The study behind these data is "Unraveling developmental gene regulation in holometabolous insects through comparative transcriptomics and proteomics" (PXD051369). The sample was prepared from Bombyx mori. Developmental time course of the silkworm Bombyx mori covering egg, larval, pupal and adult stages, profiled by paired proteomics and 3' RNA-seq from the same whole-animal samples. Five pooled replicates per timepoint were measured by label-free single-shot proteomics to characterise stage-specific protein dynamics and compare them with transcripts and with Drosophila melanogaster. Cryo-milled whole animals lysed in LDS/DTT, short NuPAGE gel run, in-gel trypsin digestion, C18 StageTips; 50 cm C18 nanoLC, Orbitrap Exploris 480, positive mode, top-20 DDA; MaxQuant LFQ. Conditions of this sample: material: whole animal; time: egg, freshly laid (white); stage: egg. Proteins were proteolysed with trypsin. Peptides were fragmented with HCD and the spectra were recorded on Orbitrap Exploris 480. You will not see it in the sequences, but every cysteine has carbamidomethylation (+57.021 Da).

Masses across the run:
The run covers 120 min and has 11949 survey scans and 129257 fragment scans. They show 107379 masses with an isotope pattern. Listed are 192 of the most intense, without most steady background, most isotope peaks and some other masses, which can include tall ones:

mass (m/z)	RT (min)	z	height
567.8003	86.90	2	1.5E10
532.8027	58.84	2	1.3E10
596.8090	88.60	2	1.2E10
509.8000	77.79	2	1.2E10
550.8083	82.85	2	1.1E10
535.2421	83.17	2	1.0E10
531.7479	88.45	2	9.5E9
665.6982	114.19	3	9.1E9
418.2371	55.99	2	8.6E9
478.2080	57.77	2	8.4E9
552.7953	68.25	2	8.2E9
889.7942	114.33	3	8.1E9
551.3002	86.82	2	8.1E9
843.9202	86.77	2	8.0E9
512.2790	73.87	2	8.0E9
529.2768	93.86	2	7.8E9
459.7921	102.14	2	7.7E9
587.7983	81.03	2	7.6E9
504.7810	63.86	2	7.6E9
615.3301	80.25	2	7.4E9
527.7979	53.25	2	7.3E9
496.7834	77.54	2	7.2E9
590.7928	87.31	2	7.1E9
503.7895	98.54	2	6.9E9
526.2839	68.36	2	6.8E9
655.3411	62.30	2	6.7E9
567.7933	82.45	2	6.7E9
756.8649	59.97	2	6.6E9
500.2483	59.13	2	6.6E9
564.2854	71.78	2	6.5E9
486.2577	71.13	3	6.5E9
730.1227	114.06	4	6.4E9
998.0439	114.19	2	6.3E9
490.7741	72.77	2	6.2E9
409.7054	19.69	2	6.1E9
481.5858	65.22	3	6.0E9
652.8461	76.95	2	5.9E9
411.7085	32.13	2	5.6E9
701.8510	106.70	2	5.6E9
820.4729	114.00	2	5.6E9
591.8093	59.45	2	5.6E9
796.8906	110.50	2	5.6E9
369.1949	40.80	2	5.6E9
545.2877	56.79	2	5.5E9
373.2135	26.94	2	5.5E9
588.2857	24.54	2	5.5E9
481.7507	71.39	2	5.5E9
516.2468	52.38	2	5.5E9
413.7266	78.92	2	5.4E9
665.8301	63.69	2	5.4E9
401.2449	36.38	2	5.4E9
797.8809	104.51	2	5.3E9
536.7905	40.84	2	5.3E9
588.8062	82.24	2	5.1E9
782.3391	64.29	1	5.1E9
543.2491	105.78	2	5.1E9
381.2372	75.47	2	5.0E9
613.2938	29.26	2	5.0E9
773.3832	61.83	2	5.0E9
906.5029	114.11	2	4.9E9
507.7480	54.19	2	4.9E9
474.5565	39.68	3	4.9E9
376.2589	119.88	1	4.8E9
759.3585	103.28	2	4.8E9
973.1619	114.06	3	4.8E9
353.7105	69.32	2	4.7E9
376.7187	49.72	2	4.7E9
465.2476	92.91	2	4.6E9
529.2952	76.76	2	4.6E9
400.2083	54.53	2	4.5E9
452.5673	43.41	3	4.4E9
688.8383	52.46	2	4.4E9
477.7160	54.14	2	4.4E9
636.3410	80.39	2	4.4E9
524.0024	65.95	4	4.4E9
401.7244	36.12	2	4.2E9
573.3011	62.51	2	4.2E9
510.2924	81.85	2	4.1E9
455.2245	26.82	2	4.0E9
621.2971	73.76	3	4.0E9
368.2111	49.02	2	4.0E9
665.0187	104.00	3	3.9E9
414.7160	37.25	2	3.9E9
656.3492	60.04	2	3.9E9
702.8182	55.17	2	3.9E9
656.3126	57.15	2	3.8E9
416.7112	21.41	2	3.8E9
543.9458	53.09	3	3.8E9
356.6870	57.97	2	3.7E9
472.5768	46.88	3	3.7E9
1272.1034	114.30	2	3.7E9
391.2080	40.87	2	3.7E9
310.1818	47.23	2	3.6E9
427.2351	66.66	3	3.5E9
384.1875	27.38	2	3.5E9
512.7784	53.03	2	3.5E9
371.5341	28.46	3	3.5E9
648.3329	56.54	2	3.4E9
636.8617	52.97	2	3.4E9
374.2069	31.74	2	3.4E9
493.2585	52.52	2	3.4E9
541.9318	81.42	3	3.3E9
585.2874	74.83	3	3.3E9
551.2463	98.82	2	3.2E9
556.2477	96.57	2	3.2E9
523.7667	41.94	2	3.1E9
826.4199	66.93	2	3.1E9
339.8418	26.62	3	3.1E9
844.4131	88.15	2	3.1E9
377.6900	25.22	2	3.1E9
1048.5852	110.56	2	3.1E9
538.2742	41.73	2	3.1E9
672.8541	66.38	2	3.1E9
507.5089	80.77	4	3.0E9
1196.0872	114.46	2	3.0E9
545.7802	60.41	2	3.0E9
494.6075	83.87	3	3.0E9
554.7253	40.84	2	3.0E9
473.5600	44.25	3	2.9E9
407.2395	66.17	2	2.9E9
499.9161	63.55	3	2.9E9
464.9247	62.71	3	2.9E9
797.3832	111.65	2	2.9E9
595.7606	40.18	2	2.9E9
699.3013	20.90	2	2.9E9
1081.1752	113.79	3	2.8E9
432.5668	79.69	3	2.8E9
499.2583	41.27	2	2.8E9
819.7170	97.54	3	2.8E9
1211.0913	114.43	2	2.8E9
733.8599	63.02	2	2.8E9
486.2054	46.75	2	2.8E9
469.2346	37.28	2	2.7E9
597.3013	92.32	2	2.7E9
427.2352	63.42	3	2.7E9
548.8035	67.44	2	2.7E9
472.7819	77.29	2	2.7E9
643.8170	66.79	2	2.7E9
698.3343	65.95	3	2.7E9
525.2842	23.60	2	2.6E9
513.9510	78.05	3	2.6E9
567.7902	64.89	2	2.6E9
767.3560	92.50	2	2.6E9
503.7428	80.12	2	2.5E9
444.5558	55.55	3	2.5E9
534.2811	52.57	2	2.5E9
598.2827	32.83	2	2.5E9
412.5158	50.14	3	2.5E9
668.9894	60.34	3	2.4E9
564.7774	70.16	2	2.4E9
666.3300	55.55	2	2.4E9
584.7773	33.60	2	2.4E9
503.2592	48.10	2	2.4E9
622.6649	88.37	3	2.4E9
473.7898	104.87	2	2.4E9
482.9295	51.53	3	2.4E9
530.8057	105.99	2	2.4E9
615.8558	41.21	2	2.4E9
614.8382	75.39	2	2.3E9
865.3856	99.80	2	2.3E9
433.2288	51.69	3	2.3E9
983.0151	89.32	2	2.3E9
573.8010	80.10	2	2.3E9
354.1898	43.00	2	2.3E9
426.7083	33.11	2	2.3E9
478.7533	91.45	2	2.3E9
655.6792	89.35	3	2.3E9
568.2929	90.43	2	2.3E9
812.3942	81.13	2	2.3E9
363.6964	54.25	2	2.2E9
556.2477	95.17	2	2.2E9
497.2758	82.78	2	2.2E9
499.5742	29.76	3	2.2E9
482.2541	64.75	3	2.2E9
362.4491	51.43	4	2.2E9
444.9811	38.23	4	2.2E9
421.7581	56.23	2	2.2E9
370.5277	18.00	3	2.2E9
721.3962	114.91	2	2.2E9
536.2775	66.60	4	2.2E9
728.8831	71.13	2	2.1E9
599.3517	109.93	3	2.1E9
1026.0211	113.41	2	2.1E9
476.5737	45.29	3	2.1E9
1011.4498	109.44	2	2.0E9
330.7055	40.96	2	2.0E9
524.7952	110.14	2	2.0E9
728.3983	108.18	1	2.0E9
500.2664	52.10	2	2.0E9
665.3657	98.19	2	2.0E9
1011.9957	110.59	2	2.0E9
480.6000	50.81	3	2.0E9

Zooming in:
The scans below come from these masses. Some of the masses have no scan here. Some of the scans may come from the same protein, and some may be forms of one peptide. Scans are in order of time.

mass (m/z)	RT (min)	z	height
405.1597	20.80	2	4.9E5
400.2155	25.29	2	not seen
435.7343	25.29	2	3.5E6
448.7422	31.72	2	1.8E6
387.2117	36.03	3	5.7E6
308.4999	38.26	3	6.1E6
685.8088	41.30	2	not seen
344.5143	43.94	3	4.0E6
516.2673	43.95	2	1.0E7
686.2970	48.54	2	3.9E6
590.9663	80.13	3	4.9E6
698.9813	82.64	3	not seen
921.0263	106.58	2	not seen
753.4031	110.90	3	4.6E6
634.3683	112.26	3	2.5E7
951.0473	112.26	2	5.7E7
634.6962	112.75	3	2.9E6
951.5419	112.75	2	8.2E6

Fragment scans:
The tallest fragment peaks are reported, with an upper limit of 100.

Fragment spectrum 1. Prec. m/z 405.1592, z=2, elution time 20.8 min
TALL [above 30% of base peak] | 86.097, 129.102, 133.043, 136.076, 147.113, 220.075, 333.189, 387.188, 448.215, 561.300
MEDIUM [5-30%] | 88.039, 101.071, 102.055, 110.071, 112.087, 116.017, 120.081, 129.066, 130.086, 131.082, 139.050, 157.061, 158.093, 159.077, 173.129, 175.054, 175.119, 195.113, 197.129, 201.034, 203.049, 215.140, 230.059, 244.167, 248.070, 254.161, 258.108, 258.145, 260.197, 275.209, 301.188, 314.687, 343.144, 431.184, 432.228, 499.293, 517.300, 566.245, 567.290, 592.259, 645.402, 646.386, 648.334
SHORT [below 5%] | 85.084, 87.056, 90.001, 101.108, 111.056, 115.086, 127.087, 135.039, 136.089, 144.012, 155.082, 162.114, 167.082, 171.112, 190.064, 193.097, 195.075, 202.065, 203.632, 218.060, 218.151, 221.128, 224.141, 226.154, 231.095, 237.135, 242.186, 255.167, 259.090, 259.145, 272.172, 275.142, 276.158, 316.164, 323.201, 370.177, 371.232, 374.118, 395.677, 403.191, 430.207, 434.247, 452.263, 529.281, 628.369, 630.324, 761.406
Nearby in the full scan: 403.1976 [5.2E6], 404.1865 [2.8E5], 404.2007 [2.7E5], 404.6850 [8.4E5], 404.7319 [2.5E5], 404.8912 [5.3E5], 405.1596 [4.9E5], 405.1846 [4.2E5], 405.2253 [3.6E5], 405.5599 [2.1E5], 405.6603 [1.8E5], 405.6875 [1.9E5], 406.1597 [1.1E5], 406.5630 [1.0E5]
Peak assignments:
* 147.113 = y1 +K
* 244.167 = y2 +P
* 301.188 = y3 +G
* 432.228 = y4 +M
* 592.259 = y5 +C
* 218.060 = b2 +GC
* 129.102 = y1-18
* 130.086 = y1-17
* 226.154 = y2-18
* 190.064 = a2
* 101.108 = immonium K
* 133.043 = immonium C(cam)
Sequences that fit:
1. GCCMGPK: favoured, 75%
2. another sequence or form: outside chance, 25%
From: Ribosomal protein L3 (RpL3, Q5UAT8), if the peptide is right

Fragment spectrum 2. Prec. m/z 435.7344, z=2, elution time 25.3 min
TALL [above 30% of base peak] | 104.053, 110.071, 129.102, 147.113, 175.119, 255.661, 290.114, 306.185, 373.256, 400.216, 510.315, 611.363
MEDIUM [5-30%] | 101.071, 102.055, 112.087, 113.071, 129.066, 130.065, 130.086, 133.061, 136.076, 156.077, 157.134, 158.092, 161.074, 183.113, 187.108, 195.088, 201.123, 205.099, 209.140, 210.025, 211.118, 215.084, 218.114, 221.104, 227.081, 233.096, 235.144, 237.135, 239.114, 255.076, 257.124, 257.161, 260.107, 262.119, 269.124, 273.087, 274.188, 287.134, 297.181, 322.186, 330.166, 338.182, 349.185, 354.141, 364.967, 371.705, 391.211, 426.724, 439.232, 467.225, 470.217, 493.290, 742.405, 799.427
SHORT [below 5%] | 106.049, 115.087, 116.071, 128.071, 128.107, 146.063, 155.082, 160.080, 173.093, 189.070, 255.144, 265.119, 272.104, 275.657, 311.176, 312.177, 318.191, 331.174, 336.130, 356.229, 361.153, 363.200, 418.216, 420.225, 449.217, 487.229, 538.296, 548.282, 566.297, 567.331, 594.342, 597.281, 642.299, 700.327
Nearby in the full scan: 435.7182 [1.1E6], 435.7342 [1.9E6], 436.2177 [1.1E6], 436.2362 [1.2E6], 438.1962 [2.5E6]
Peak assignments:
* 175.119 = y1 +R
* 274.188 = y2 +V
* 373.256 = y3 +V
* 510.315 = y4 +H
* 255.661 = y4(2+)
* 611.363 = y5 +T
* 306.185 = y5(2+)
* 742.405 = y6 +M
* 371.705 = y6(2+)
* 799.427 = y7 +G
* 400.216 = y7(2+)
* 129.066 = b2 +AG
* 260.107 = b3 +M
* 361.153 = b4 +T
* 597.281 = b6 +HV
* 158.092 = y1-17
* 257.161 = y2-17
* 356.229 = y3-17
* 493.290 = y4-17
* 594.342 = y5-17
* 297.181 = y5-18(2+)
* 391.211 = y7-18(2+)
* 101.071 = a2
* 161.074 = int. GM-28
* 189.070 = int. GM
* 205.099 = int. MT-28
* 209.140 = int. HV-28
* 211.118 = int. TH-28
* 215.084 = int. MT-18
* 221.104 = int. TH-18
* 233.096 = int. MT
* 237.135 = int. HV
* 239.114 = int. TH
* 338.182 = int. THV
* 104.053 = immonium M
* 110.071 = immonium H
* 112.087 = immonium R-17
Sequences that fit:
1. AGMTHVVR: secure, 99%
From: Ribosomal protein L3 (RpL3, Q5UAT8)

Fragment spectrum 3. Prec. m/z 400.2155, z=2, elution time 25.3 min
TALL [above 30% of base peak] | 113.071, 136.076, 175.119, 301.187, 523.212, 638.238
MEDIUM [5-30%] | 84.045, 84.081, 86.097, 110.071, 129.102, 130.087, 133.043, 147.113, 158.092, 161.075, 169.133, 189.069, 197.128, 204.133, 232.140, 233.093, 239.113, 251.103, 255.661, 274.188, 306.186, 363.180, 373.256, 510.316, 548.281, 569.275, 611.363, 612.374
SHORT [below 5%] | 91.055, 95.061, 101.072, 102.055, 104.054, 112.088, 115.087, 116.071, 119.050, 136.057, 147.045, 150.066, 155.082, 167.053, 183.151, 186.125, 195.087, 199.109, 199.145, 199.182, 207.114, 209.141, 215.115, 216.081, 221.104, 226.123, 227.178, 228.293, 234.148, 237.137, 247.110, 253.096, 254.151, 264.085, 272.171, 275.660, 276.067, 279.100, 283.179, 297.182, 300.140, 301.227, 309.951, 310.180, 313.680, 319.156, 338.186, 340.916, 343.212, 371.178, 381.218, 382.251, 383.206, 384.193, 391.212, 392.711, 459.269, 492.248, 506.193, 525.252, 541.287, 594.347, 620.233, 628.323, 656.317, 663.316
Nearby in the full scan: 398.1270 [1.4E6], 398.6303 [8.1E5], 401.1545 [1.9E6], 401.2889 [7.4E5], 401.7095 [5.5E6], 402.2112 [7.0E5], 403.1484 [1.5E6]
Against scan 2, the neutral mass is about 71.04 Da lighter. Recurring here: that scan's y1, y2, y3, y4, y4(2+), y5 and y5(2+). Shifted by that mass: scan 2's b3 to 189.069 (b2 here).
Peak assignments:
* 175.119 = y1 +R
* 274.188 = y2 +V
* 373.256 = y3 +V
* 510.316 = y4 +H
* 255.661 = y4(2+)
* 611.363 = y5 +T
* 306.186 = y5(2+)
* 189.069 = b2 +GM
* 158.092 = y1-17
* 297.182 = y5-18(2+)
* 161.075 = a2
* 391.212 = parent-18(2+)
* 338.186 = int. THV
* 104.054 = immonium M
* 110.071 = immonium H
* 112.088 = immonium R-17
Sequences that fit:
1. GMTHVVR: probable, 95%
From: Ribosomal protein L3 (RpL3, Q5UAT8)

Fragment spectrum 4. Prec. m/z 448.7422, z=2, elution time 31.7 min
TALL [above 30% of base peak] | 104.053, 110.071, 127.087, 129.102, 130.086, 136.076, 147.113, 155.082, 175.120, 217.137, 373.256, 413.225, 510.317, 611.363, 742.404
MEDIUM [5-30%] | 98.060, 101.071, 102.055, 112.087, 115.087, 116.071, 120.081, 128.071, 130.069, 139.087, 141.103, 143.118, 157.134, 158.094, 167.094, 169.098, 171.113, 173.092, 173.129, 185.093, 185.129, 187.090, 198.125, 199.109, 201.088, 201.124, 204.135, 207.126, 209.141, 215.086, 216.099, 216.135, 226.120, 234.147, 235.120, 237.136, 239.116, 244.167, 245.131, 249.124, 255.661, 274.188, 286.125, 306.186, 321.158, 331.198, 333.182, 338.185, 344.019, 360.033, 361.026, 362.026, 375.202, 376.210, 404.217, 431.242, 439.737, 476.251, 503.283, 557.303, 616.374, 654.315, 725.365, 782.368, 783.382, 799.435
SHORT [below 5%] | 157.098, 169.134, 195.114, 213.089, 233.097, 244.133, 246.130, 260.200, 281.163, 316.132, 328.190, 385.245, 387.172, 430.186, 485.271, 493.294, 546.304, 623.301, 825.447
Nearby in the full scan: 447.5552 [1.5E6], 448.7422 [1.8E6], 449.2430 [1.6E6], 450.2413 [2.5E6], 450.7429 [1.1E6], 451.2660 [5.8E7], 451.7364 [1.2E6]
Against scan 2, the neutral mass is about 26.02 Da heavier. The peaks in common include that scan's y2, y3, y4, y4(2+), y5, y5(2+), y6 and y7. Shifted by that mass: that scan's b2 to 155.082, b3 to 286.125, b4 to 387.172, b6 to 623.301.
Peak assignments:
* 175.120 = y1 +R
* 274.188 = y2 +V
* 373.256 = y3 +V
* 510.317 = y4 +H
* 255.661 = y4(2+)
* 611.363 = y5 +T
* 306.186 = y5(2+)
* 742.404 = y6 +M
* 799.435 = y7 +G
* 98.060 = b1 +(+26)-A
* 155.082 = b2 +G
* 286.125 = b3 +M
* 387.172 = b4 +T
* 623.301 = b6 +HV
* 158.094 = y1-17
* 493.294 = y4-17
* 127.087 = a2
* 439.737 = parent-18(2+)
* 209.141 = int. HV-28
* 215.086 = int. MT-18
* 233.097 = int. MT
* 237.136 = int. HV
* 239.116 = int. TH
* 338.185 = int. THV
* 104.053 = immonium M
* 110.071 = immonium H
* 112.087 = immonium R-17
Sequences that fit:
1. (+26)-AGMTHVVR: uncertain, 60%
2. another sequence or form: uncertain, 40%
From: Ribosomal protein L3 (RpL3, Q5UAT8), if the peptide is right

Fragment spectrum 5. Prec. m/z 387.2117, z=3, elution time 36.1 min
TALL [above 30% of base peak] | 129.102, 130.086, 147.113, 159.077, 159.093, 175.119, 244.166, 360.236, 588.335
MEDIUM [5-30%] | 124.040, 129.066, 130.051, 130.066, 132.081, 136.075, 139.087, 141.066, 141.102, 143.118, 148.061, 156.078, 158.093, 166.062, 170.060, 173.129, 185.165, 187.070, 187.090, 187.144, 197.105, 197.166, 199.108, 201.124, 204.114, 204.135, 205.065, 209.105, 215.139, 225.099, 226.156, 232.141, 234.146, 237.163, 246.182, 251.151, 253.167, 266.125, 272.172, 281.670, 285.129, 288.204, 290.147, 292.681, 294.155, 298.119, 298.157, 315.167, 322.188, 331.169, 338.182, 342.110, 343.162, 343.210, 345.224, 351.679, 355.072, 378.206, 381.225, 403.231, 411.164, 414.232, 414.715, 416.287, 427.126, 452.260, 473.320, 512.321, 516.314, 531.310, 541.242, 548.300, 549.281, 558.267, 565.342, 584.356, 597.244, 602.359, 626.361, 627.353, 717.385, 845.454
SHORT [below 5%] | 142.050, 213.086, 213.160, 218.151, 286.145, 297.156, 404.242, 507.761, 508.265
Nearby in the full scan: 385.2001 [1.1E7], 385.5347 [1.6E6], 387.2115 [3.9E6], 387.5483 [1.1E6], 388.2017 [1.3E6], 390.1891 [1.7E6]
Peak assignments:
* 147.113 = y1 +K
* 360.236 = y3 +GR
* 473.320 = y4 +L
* 237.163 = y4(2+)
* 602.359 = y5 +E
* 717.385 = y6 +D
* 845.454 = y7 +Q
* 158.093 = b2(2+) +KW
* 558.267 = b4 +QD
* 129.102 = y1-18
* 130.086 = y1-17
* 343.210 = y3-17
* 584.356 = y5-18
* 292.681 = y5-18(2+)
* 414.715 = y7-17(2+)
* 507.761 = y8-17(2+)
* 298.157 = b2-17
* 541.242 = b4-17
* 159.093 = immonium W
* 508.265 = y8-17(2+) iso1
Sequences that fit:
1. KWQDELGRK: secure, 99%
From: Ribosomal protein L3 (RpL3, Q5UAT8)

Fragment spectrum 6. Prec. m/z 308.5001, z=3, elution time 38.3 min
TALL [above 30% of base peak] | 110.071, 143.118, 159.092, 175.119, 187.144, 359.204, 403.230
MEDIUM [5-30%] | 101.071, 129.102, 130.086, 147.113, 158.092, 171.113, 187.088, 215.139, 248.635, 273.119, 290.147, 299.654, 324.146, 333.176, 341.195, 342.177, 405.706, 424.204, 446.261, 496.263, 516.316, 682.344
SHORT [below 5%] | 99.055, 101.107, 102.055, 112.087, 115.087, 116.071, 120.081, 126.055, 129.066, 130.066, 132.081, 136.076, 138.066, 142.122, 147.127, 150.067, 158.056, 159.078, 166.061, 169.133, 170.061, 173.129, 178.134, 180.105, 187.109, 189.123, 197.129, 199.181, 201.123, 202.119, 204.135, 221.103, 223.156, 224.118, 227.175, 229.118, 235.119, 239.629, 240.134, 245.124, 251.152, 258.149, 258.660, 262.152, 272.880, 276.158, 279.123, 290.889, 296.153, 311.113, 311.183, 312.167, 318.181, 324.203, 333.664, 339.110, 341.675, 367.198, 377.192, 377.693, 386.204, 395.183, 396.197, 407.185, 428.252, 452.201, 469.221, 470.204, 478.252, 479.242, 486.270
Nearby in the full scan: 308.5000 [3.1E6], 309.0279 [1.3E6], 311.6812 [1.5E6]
Peak assignments:
* 175.119 = y1 +R
* 262.152 = y2 +S
* 359.204 = y3 +P
* 180.105 = y3(2+)
* 496.263 = y4 +H
* 248.635 = y4(2+)
* 682.344 = y5 +W
* 341.675 = y5(2+)
* 377.192 = y6(2+) +A
* 405.706 = y7(2+) +G
* 171.113 = b2 +IG
* 158.092 = y1-17
* 245.124 = y2-17
* 341.195 = y3-18
* 342.177 = y3-17
* 478.252 = y4-18
* 479.242 = y4-17
* 239.629 = y4-18(2+)
* 143.118 = a2
* 101.071 = int. GA-28
* 129.066 = int. GA
* 235.119 = int. HP
* 296.153 = int. WH-28
* 324.146 = int. WH
* 395.183 = int. AWH
* 110.071 = immonium H
* 112.087 = immonium R-17
* 159.092 = immonium W
Sequences that fit:
1. IGAWHPSR: secure, 99%
From: Ribosomal protein L3 (RpL3, Q5UAT8)

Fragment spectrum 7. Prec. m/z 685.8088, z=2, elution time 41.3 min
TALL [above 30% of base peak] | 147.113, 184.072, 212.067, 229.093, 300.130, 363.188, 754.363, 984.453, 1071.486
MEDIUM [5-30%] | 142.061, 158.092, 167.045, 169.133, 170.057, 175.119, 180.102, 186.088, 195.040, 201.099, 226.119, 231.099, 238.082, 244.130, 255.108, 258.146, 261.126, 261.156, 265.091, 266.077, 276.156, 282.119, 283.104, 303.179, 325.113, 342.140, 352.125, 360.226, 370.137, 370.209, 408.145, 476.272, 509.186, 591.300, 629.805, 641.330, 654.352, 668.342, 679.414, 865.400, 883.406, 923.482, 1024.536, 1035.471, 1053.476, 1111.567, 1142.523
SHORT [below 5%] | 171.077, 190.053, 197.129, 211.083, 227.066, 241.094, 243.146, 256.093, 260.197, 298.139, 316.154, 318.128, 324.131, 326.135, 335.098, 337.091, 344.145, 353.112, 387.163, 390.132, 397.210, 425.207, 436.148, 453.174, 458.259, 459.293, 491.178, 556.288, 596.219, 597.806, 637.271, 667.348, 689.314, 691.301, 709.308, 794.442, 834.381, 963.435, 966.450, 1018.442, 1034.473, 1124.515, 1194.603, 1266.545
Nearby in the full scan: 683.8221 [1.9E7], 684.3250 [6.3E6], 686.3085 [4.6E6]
Peak assignments:
* 147.113 = y1 +K
* 276.156 = y2 +E
* 363.188 = y3 +S
* 476.272 = y4 +L
* 591.300 = y5 +D
* 754.363 = y6 +Y
* 883.406 = y7 +E
* 984.453 = y8 +T
* 1071.486 = y9 +S
* 1142.523 = y10 +A
* 229.093 = b2 +NN
* 300.130 = b3 +A
* 387.163 = b4 +S
* 258.146 = y2-18
* 458.259 = y4-18
* 865.400 = y7-18
* 966.450 = y8-18
* 1053.476 = y9-18
* 1124.515 = y10-18
* 211.083 = b2-18
* 212.067 = b2-17
* 282.119 = b3-18
* 283.104 = b3-17
* 370.137 = b4-17
* 201.099 = a2
* 158.092 = int. NA-28
* 186.088 = int. NA
* 231.099 = int. TE
* 298.139 = int. DLS-18
* 316.154 = int. DLS
* 318.128 = int. STE
* 509.186 = int. TEYD
Sequences that fit:
1. NNASTEYDLSEK: secure, 99%
From: Ribosomal protein L3 (RpL3, Q5UAT8)
Likely co-fragmented peptide: IM(ox)STEDKQYLK, 2+, precursor 686.35. Ions: y2 260.197, b2 261.126, y5 679.414, y6 794.442, y7 923.482, y8 1024.536, y9 1111.567

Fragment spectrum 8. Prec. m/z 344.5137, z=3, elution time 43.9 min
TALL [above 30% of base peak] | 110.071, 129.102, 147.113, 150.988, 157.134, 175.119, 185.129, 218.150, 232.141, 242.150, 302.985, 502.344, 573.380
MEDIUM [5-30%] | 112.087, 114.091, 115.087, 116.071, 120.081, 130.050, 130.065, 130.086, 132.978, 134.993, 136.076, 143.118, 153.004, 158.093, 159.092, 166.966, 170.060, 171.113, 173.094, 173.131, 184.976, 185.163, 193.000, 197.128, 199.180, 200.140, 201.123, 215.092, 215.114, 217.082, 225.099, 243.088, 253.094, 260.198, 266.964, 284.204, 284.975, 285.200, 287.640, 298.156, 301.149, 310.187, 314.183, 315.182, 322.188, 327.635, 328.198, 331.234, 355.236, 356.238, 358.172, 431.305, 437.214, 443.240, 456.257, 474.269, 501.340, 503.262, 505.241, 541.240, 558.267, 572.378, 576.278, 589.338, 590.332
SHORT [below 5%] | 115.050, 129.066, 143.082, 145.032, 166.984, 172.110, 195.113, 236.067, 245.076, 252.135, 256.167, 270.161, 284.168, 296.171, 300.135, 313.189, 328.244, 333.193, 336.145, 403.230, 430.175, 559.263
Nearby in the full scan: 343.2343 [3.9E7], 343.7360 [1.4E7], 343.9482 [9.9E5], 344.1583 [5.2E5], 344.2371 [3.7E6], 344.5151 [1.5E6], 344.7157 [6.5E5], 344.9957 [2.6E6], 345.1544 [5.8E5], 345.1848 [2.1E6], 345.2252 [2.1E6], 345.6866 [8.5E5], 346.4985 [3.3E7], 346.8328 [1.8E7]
Against scan 5, the neutral mass is about 128.09 Da lighter. The peaks in common include that scan's b2(2+) and b4. Shifted by that mass: that scan's y3 to 232.141 (y2 here), y5 to 474.269 (y4 here).
Peak assignments:
* 175.119 = y1 +R
* 232.141 = y2 +G
* 474.269 = y4 +EL
* 315.182 = b2 +KW
* 158.093 = b2(2+)
* 443.240 = b3 +Q
* 558.267 = b4 +D
* 215.114 = y2-17
* 328.198 = y3-17
* 456.257 = y4-18
* 298.156 = b2-17
* 541.240 = b4-17
* 430.175 = int. WQD
* 112.087 = immonium R-17
* 159.092 = immonium W
Sequences that fit:
1. KWQDELGR: secure, 99%
From: Ribosomal protein L3 (RpL3, Q5UAT8)

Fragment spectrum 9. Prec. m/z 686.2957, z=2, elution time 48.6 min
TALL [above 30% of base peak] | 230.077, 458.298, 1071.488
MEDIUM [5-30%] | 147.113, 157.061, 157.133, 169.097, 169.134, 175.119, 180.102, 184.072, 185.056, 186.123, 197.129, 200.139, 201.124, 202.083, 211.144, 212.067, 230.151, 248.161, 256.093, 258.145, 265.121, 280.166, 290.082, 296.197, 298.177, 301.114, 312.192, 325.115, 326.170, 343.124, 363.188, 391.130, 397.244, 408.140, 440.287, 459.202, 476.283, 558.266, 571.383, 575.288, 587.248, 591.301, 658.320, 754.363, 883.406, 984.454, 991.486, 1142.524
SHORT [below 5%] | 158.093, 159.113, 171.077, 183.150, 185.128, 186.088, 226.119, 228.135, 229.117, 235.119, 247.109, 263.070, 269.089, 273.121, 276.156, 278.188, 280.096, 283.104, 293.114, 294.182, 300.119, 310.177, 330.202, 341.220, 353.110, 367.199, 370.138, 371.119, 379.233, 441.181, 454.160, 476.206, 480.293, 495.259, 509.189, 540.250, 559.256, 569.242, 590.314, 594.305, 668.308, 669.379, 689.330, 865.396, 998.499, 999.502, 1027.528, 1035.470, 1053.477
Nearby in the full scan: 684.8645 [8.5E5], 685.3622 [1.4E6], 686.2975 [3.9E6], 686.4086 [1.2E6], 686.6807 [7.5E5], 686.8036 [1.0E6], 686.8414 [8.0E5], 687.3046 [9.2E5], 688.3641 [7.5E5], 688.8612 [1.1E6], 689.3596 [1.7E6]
Compared with scan 7, the neutral mass is about 0.97 Da heavier. The peaks in common include scan 7's y2, y3, y5, y6, y7, y8, y9 and y10.
Peak assignments:
* 147.113 = y1 +K
* 276.156 = y2 +E
* 363.188 = y3 +S
* 591.301 = y5 +DL
* 754.363 = y6 +Y
* 883.406 = y7 +E
* 984.454 = y8 +T
* 1071.488 = y9 +S
* 1142.524 = y10 +A
* 230.077 = b2 +NN(deam)
* 301.114 = b3 +A
* 258.145 = y2-18
* 865.396 = y7-18
* 1053.477 = y9-18
* 212.067 = b2-18
* 283.104 = b3-18
* 370.138 = b4-18
* 371.119 = b4-17
* 202.083 = a2
* 273.121 = a3
* 408.140 = int. EYD
* 509.189 = int. TEYD
Sequences that fit:
1. NN(deam)ASTEYDLSEK: uncertain, 50%
2. N(deam)NASTEYDLSEK: outside chance, 35%
From: Ribosomal protein L3 (RpL3, Q5UAT8)

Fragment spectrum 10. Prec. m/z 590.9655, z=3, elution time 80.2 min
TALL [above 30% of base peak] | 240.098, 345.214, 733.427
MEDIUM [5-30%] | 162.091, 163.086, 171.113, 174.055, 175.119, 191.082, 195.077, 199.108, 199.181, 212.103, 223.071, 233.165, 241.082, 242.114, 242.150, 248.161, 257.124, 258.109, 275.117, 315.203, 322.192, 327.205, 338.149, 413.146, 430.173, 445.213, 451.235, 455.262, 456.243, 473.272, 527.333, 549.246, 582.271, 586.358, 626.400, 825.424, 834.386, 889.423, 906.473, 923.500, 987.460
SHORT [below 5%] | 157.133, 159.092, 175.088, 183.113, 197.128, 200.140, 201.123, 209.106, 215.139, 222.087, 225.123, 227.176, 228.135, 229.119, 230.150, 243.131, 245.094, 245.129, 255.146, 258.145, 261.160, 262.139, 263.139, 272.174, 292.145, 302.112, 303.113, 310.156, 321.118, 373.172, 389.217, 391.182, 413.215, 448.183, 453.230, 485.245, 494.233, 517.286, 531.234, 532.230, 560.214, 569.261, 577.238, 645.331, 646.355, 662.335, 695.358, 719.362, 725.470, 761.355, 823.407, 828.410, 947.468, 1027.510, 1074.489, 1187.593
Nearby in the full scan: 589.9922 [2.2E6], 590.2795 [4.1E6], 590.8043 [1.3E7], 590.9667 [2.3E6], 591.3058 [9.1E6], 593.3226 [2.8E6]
Peak assignments:
* 262.139 = y2 +DK
* 391.182 = y3 +E
* 662.335 = y6 +GTI
* 719.362 = y7 +G
* 834.386 = y8 +N(deam)
* 947.468 = y9 +L
* 209.106 = b2 +AH
* 322.192 = b3 +I
* 453.230 = b4 +M
* 582.271 = b5 +E
* 695.358 = b6 +I
* 823.407 = b7 +Q
* 373.172 = y3-18
Sequences that fit:
1. AHIMEIQLN(deam)GGTIEDK selected as M+1: favoured, 70%
2. another sequence or form: outside chance, 30%
From: Ribosomal protein L3 (RpL3, Q5UAT8), if the peptide is right

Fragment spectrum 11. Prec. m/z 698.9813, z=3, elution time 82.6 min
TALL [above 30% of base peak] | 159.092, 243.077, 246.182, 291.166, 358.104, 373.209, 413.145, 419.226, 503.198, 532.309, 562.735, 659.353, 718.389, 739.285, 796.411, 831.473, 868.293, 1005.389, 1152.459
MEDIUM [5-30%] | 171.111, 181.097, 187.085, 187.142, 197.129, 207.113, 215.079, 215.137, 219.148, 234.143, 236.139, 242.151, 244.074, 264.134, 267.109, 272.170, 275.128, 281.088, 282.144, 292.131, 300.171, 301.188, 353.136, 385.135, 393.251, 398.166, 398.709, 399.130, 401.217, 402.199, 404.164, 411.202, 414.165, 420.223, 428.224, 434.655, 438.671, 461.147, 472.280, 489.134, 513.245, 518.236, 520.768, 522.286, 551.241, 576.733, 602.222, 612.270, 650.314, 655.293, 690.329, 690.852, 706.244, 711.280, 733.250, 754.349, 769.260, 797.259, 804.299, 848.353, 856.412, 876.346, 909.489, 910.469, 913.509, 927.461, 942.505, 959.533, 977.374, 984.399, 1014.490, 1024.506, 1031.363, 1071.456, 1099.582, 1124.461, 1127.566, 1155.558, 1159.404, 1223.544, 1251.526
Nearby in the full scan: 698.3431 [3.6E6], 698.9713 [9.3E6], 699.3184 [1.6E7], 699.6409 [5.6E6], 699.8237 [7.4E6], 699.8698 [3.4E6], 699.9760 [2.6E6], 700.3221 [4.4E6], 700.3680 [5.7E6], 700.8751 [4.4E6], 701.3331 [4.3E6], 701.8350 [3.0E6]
Peak assignments: no ion series assigned
Sequences that fit: unknown

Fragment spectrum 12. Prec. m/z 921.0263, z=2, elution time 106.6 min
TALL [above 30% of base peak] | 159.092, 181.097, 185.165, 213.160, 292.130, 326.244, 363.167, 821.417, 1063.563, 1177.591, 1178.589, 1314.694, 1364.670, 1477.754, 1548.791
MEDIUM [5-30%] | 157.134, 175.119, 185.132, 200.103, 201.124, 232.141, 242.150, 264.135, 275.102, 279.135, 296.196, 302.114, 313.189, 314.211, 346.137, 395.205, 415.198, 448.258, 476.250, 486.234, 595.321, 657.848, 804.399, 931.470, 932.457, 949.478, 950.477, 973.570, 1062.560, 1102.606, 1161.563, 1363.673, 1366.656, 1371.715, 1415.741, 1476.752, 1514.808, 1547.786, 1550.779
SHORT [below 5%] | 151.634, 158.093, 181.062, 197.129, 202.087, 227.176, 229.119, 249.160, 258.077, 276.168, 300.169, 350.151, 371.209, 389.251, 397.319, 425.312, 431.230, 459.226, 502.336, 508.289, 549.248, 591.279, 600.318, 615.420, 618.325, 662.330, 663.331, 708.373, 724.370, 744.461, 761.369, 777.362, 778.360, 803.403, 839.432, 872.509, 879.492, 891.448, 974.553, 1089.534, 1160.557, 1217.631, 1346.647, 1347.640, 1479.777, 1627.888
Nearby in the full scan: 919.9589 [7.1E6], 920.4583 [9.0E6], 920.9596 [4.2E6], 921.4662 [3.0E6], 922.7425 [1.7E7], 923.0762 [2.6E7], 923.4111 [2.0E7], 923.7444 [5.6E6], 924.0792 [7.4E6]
Peak assignments:
* 175.119 = y1 +R
* 276.168 = y2 +T
* 389.251 = y3 +L
* 502.336 = y4 +L
* 615.420 = y5 +I
* 744.461 = y6 +E
* 973.570 = y8 +TQ
* 1102.606 = y9 +E
* 1217.631 = y10 +D
* 1314.694 = y11 +P
* 657.848 = y11(2+)
* 1415.741 = y12 +T
* 708.373 = y12(2+)
* 1514.808 = y13 +V
* 1627.888 = y14 +L
* 213.160 = b2 +VI
* 326.244 = b3 +L
* 425.312 = b4 +V
* 158.093 = y1-17
* 600.318 = y10-18(2+)
* 185.165 = a2
* 397.319 = a4
Sequences that fit:
1. VILVTPDETQEILLTR selected as M+1: secure, 99%
From: DNA/pantothenate metabolism flavoprotein C-terminal domain-containing protein (A0A8R2LW38)

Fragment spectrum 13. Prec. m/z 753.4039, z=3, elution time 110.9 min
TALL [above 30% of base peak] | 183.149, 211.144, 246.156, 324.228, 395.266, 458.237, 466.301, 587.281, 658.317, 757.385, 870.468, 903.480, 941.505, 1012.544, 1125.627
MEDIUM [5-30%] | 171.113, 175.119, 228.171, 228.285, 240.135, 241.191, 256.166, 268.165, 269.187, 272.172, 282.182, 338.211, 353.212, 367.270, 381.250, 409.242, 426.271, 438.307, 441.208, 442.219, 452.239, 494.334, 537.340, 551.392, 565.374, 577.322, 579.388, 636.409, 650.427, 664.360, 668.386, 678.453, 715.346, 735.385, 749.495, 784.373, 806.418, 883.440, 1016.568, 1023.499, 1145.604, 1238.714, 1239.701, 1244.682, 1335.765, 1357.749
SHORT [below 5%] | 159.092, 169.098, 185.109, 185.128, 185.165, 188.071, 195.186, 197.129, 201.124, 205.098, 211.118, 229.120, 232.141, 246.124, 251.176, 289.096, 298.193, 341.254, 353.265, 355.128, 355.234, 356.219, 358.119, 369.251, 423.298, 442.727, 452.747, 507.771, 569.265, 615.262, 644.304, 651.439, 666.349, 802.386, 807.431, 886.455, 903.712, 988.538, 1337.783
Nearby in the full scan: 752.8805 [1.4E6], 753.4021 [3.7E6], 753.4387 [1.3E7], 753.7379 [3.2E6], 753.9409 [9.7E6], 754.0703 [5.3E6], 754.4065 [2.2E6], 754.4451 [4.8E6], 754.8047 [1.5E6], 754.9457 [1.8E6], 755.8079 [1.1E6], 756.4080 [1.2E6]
Peak assignments:
* 175.119 = y1 +R
* 272.172 = y2 +P
* 577.322 = y5 +PAH
* 664.360 = y6 +S
* 735.385 = y7 +A
* 806.418 = y8 +A
* 903.480 = y9 +P
* 452.239 = y9(2+)
* 1016.568 = y10 +L
* 1145.604 = y11 +E
* 1244.682 = y12 +V
* 1357.749 = y13 +L
* 269.187 = b2 +(ac)-LL
* 356.219 = b3 +S
* 587.281 = b5 +AC
* 644.304 = b6 +G
* 715.346 = b7 +A
* 802.386 = b8 +S
* 886.455 = y9-17
* 251.176 = b2-18
* 338.211 = b3-18
* 409.242 = b4-18
* 569.265 = b5-18
* 784.373 = b8-18
* 883.440 = b9-18
* 241.191 = a2
Sequences that fit:
1. (ac)-LLSACGASVLVELPAASPAHPR: probable, 85%
2. another sequence or form: outside chance, 15%
From: Gephyrin (BmGphn, A0A2Z6BY24)

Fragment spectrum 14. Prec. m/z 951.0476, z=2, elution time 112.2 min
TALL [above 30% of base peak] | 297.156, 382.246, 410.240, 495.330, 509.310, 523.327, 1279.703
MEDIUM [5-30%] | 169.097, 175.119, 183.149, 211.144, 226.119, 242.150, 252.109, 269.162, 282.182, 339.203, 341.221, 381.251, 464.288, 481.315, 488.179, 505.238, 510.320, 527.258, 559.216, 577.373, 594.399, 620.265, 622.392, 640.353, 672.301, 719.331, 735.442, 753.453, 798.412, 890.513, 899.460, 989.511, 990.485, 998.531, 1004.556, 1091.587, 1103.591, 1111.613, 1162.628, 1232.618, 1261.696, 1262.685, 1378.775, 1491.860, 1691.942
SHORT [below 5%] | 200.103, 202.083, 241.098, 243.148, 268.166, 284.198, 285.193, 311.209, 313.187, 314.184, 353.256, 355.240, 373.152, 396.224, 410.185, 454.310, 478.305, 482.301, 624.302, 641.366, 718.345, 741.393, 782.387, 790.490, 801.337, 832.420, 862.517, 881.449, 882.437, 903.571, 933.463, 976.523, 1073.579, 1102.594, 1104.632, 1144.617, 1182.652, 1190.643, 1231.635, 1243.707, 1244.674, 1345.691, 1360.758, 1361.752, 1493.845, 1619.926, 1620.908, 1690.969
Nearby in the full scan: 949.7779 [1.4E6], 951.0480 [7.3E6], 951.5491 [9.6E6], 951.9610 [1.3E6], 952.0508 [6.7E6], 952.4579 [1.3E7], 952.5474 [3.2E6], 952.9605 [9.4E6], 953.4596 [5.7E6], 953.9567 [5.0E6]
Peak assignments:
* 527.258 = y5
* 741.393 = y7 +TL
* 798.412 = y8 +G
* 899.460 = y9 +T
* 998.531 = y10 +V
* 1111.613 = y11 +L
* 1182.652 = y12 +A
* 1279.703 = y13 +P
* 1378.775 = y14 +V
* 1491.860 = y15 +I
* 1619.926 = y17 +GA
* 1690.969 = y18 +A
* 211.144 = b2 +LP
* 282.182 = b3 +A
* 339.203 = b4 +G
* 410.240 = b5 +A
* 523.327 = b6 +I
* 622.392 = b7 +V
* 790.490 = b9 +PA
* 903.571 = b10 +L
* 881.449 = y9-18
* 882.437 = y9-17
* 1261.696 = y13-18
* 1262.685 = y13-17
* 1360.758 = y14-18
* 1361.752 = y14-17
* 183.149 = a2
* 311.209 = a4
* 382.246 = a5
* 495.330 = a6
* 594.399 = a7
* 169.097 = int. PA
* 200.103 = int. AGA
* 202.083 = int. NS
* 226.119 = int. PAG
* 242.150 = int. GAI
* 252.109 = int. HN
* 268.166 = int. VPA
* 284.198 = int. AIV
* 297.156 = int. PAGA
* 313.187 = int. AGAI
* 341.221 = int. GAIV
* 381.251 = int. AIVP
* 482.301 = int. PALVT
* 509.310 = int. PAGAIV
Sequences that fit:
1. LPAGAIVPALVTGTLHNSAV: secure, 99%
From: Gephyrin (BmGphn, A0A2Z6BY24)

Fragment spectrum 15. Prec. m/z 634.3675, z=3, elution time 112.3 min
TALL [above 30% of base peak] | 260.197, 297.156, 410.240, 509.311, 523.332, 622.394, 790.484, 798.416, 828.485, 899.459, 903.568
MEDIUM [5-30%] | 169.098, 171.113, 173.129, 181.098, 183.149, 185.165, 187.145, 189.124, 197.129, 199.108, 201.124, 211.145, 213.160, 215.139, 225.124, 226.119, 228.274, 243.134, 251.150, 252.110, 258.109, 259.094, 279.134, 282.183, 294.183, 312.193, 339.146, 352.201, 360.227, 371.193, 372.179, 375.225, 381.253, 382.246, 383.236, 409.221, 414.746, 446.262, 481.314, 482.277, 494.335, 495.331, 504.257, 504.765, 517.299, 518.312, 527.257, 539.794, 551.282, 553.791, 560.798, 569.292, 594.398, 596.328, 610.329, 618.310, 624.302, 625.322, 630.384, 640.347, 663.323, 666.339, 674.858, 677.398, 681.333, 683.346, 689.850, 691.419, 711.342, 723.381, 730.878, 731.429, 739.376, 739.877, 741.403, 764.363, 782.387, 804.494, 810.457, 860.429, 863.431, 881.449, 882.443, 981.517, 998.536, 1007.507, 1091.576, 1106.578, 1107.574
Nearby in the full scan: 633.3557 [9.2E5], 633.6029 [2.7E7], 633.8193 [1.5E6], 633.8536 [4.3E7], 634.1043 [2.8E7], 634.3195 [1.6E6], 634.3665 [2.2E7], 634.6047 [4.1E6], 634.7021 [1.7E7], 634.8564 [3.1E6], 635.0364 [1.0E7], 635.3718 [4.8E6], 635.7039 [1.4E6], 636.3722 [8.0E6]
Same neutral mass as scan 14, at another charge and at about the same time. Shared peaks include scan 14's b7, b9, b10, y5, y7, y8, y9 and y10.
Peak assignments:
* 189.124 = y2 +AV
* 527.257 = y5 +HNS
* 640.347 = y6 +L
* 741.403 = y7 +T
* 371.193 = y7(2+)
* 798.416 = y8 +G
* 899.459 = y9 +T
* 998.536 = y10 +V
* 810.457 = y17(2+)
* 211.145 = b2 +LP
* 282.183 = b3 +A
* 410.240 = b5 +GA
* 523.332 = b6 +I
* 622.394 = b7 +V
* 790.484 = b9 +PA
* 903.568 = b10 +L
* 171.113 = y2-18
* 723.381 = y7-18
* 881.449 = y9-18
* 882.443 = y9-17
* 981.517 = y10-17
* 183.149 = a2
* 382.246 = a5
* 495.331 = a6
* 594.398 = a7
* 226.119 = int. PAG
* 297.156 = int. PAGA
* 352.201 = int. TLH
* 381.253 = int. AIVP
* 409.221 = int. GTLH
* 509.311 = int. PAGAIV
Sequences that fit:
1. LPAGAIVPALVTGTLHNSAV: secure, 99%
From: Gephyrin (BmGphn, A0A2Z6BY24)

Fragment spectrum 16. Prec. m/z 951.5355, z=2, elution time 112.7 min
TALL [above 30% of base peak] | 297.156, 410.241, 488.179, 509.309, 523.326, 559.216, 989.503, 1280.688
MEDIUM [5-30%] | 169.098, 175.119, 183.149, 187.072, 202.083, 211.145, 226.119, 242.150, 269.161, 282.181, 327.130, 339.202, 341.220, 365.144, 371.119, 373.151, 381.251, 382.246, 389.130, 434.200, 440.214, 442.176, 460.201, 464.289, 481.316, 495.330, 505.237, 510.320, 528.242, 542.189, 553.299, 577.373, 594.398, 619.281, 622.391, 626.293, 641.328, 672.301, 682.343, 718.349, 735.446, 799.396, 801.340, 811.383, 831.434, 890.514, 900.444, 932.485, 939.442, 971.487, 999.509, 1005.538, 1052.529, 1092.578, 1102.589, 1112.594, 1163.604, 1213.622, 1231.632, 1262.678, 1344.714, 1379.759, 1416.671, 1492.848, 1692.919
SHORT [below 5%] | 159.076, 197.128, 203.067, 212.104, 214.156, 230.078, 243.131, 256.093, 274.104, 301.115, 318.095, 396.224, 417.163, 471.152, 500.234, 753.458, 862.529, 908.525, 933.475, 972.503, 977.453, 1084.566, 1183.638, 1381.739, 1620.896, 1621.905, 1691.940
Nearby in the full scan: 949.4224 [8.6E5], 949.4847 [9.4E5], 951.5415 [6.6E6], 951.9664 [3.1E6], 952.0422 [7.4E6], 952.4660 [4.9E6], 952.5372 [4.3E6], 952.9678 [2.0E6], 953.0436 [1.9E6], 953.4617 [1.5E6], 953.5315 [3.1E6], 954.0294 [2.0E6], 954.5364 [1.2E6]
Compared with scan 15, this peptide measures about 0.98 Da heavier. The peaks in common include scan 15's b2, b3, b5, b6 and b7. Moved by the same mass: scan 15's y5 to 528.242, y6 to 641.328, y8 to 799.396, y9 to 900.444, y10 to 999.509.
Peak assignments:
* 528.242 = y5
* 641.328 = y6 +L
* 799.396 = y8 +GT
* 900.444 = y9 +T
* 999.509 = y10 +V
* 1112.594 = y11 +L
* 1183.638 = y12 +A
* 1280.688 = y13 +P
* 1379.759 = y14 +V
* 1492.848 = y15 +I
* 1620.896 = y17 +GA
* 1691.940 = y18 +A
* 211.145 = b2 +LP
* 282.181 = b3 +A
* 339.202 = b4 +G
* 410.241 = b5 +A
* 523.326 = b6 +I
* 622.391 = b7 +V
* 1262.678 = y13-18
* 183.149 = a2
* 382.246 = a5
* 495.330 = a6
* 594.398 = a7
* 226.119 = int. PAG
* 242.150 = int. GAI
* 256.093 = int. N(deam)SA-18
* 274.104 = int. N(deam)SA
* 297.156 = int. PAGA
* 341.220 = int. GAIV
* 381.251 = int. AIVP
* 509.309 = int. PAGAIV
* 1621.905 = y17 iso1
Sequences that fit:
1. LPAGAIVPALVTGTLHN(deam)SAV: probable, 95%
From: Gephyrin (BmGphn, A0A2Z6BY24)

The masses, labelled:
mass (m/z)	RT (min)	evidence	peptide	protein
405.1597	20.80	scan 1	GCCMGPK (uncertain)	RpL3, if the peptide is right
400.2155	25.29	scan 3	GMTHVVR	RpL3
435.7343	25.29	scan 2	AGMTHVVR	RpL3
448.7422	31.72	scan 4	(+26)-AGMTHVVR (uncertain)	RpL3, if the peptide is right
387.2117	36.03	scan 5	KWQDELGRK	RpL3
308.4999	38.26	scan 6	IGAWHPSR	RpL3
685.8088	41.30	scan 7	NNASTEYDLSEK	RpL3
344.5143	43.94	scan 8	KWQDELGR	RpL3
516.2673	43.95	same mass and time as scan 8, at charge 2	KWQDELGR	RpL3
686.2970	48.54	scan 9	NN(deam)ASTEYDLSEK (site uncertain)	RpL3
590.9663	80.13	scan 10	AHIMEIQLN(deam)GGTIEDK selected as M+1 (uncertain)	RpL3, if the peptide is right
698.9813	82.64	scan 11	not assigned	-
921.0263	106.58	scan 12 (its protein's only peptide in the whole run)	VILVTPDETQEILLTR selected as M+1	DNA/pantothenate metabolism flavoprotein C-terminal domain-containing protein (A0A8R2LW38) (rests on one peptide)
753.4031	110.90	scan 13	(ac)-LLSACGASVLVELPAASPAHPR	BmGphn
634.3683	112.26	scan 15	LPAGAIVPALVTGTLHNSAV	BmGphn
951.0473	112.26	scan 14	LPAGAIVPALVTGTLHNSAV	BmGphn
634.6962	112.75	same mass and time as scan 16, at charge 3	LPAGAIVPALVTGTLHN(deam)SAV	BmGphn
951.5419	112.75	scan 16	LPAGAIVPALVTGTLHN(deam)SAV	BmGphn

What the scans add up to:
- Scans 2, 3, 5, 6, 7, 8 and 9: 6 peptides of Ribosomal protein L3 (RpL3, Q5UAT8). These scans cover residues 51-58, 136-144, 254-261 and 301-312 of its 413 residues. Scans 1, 4 and 10 may belong here too.
- Scans 13, 14, 15 and 16: 2 peptides of Gephyrin (BmGphn, A0A2Z6BY24). These scans cover residues 575-616 of its 616 residues.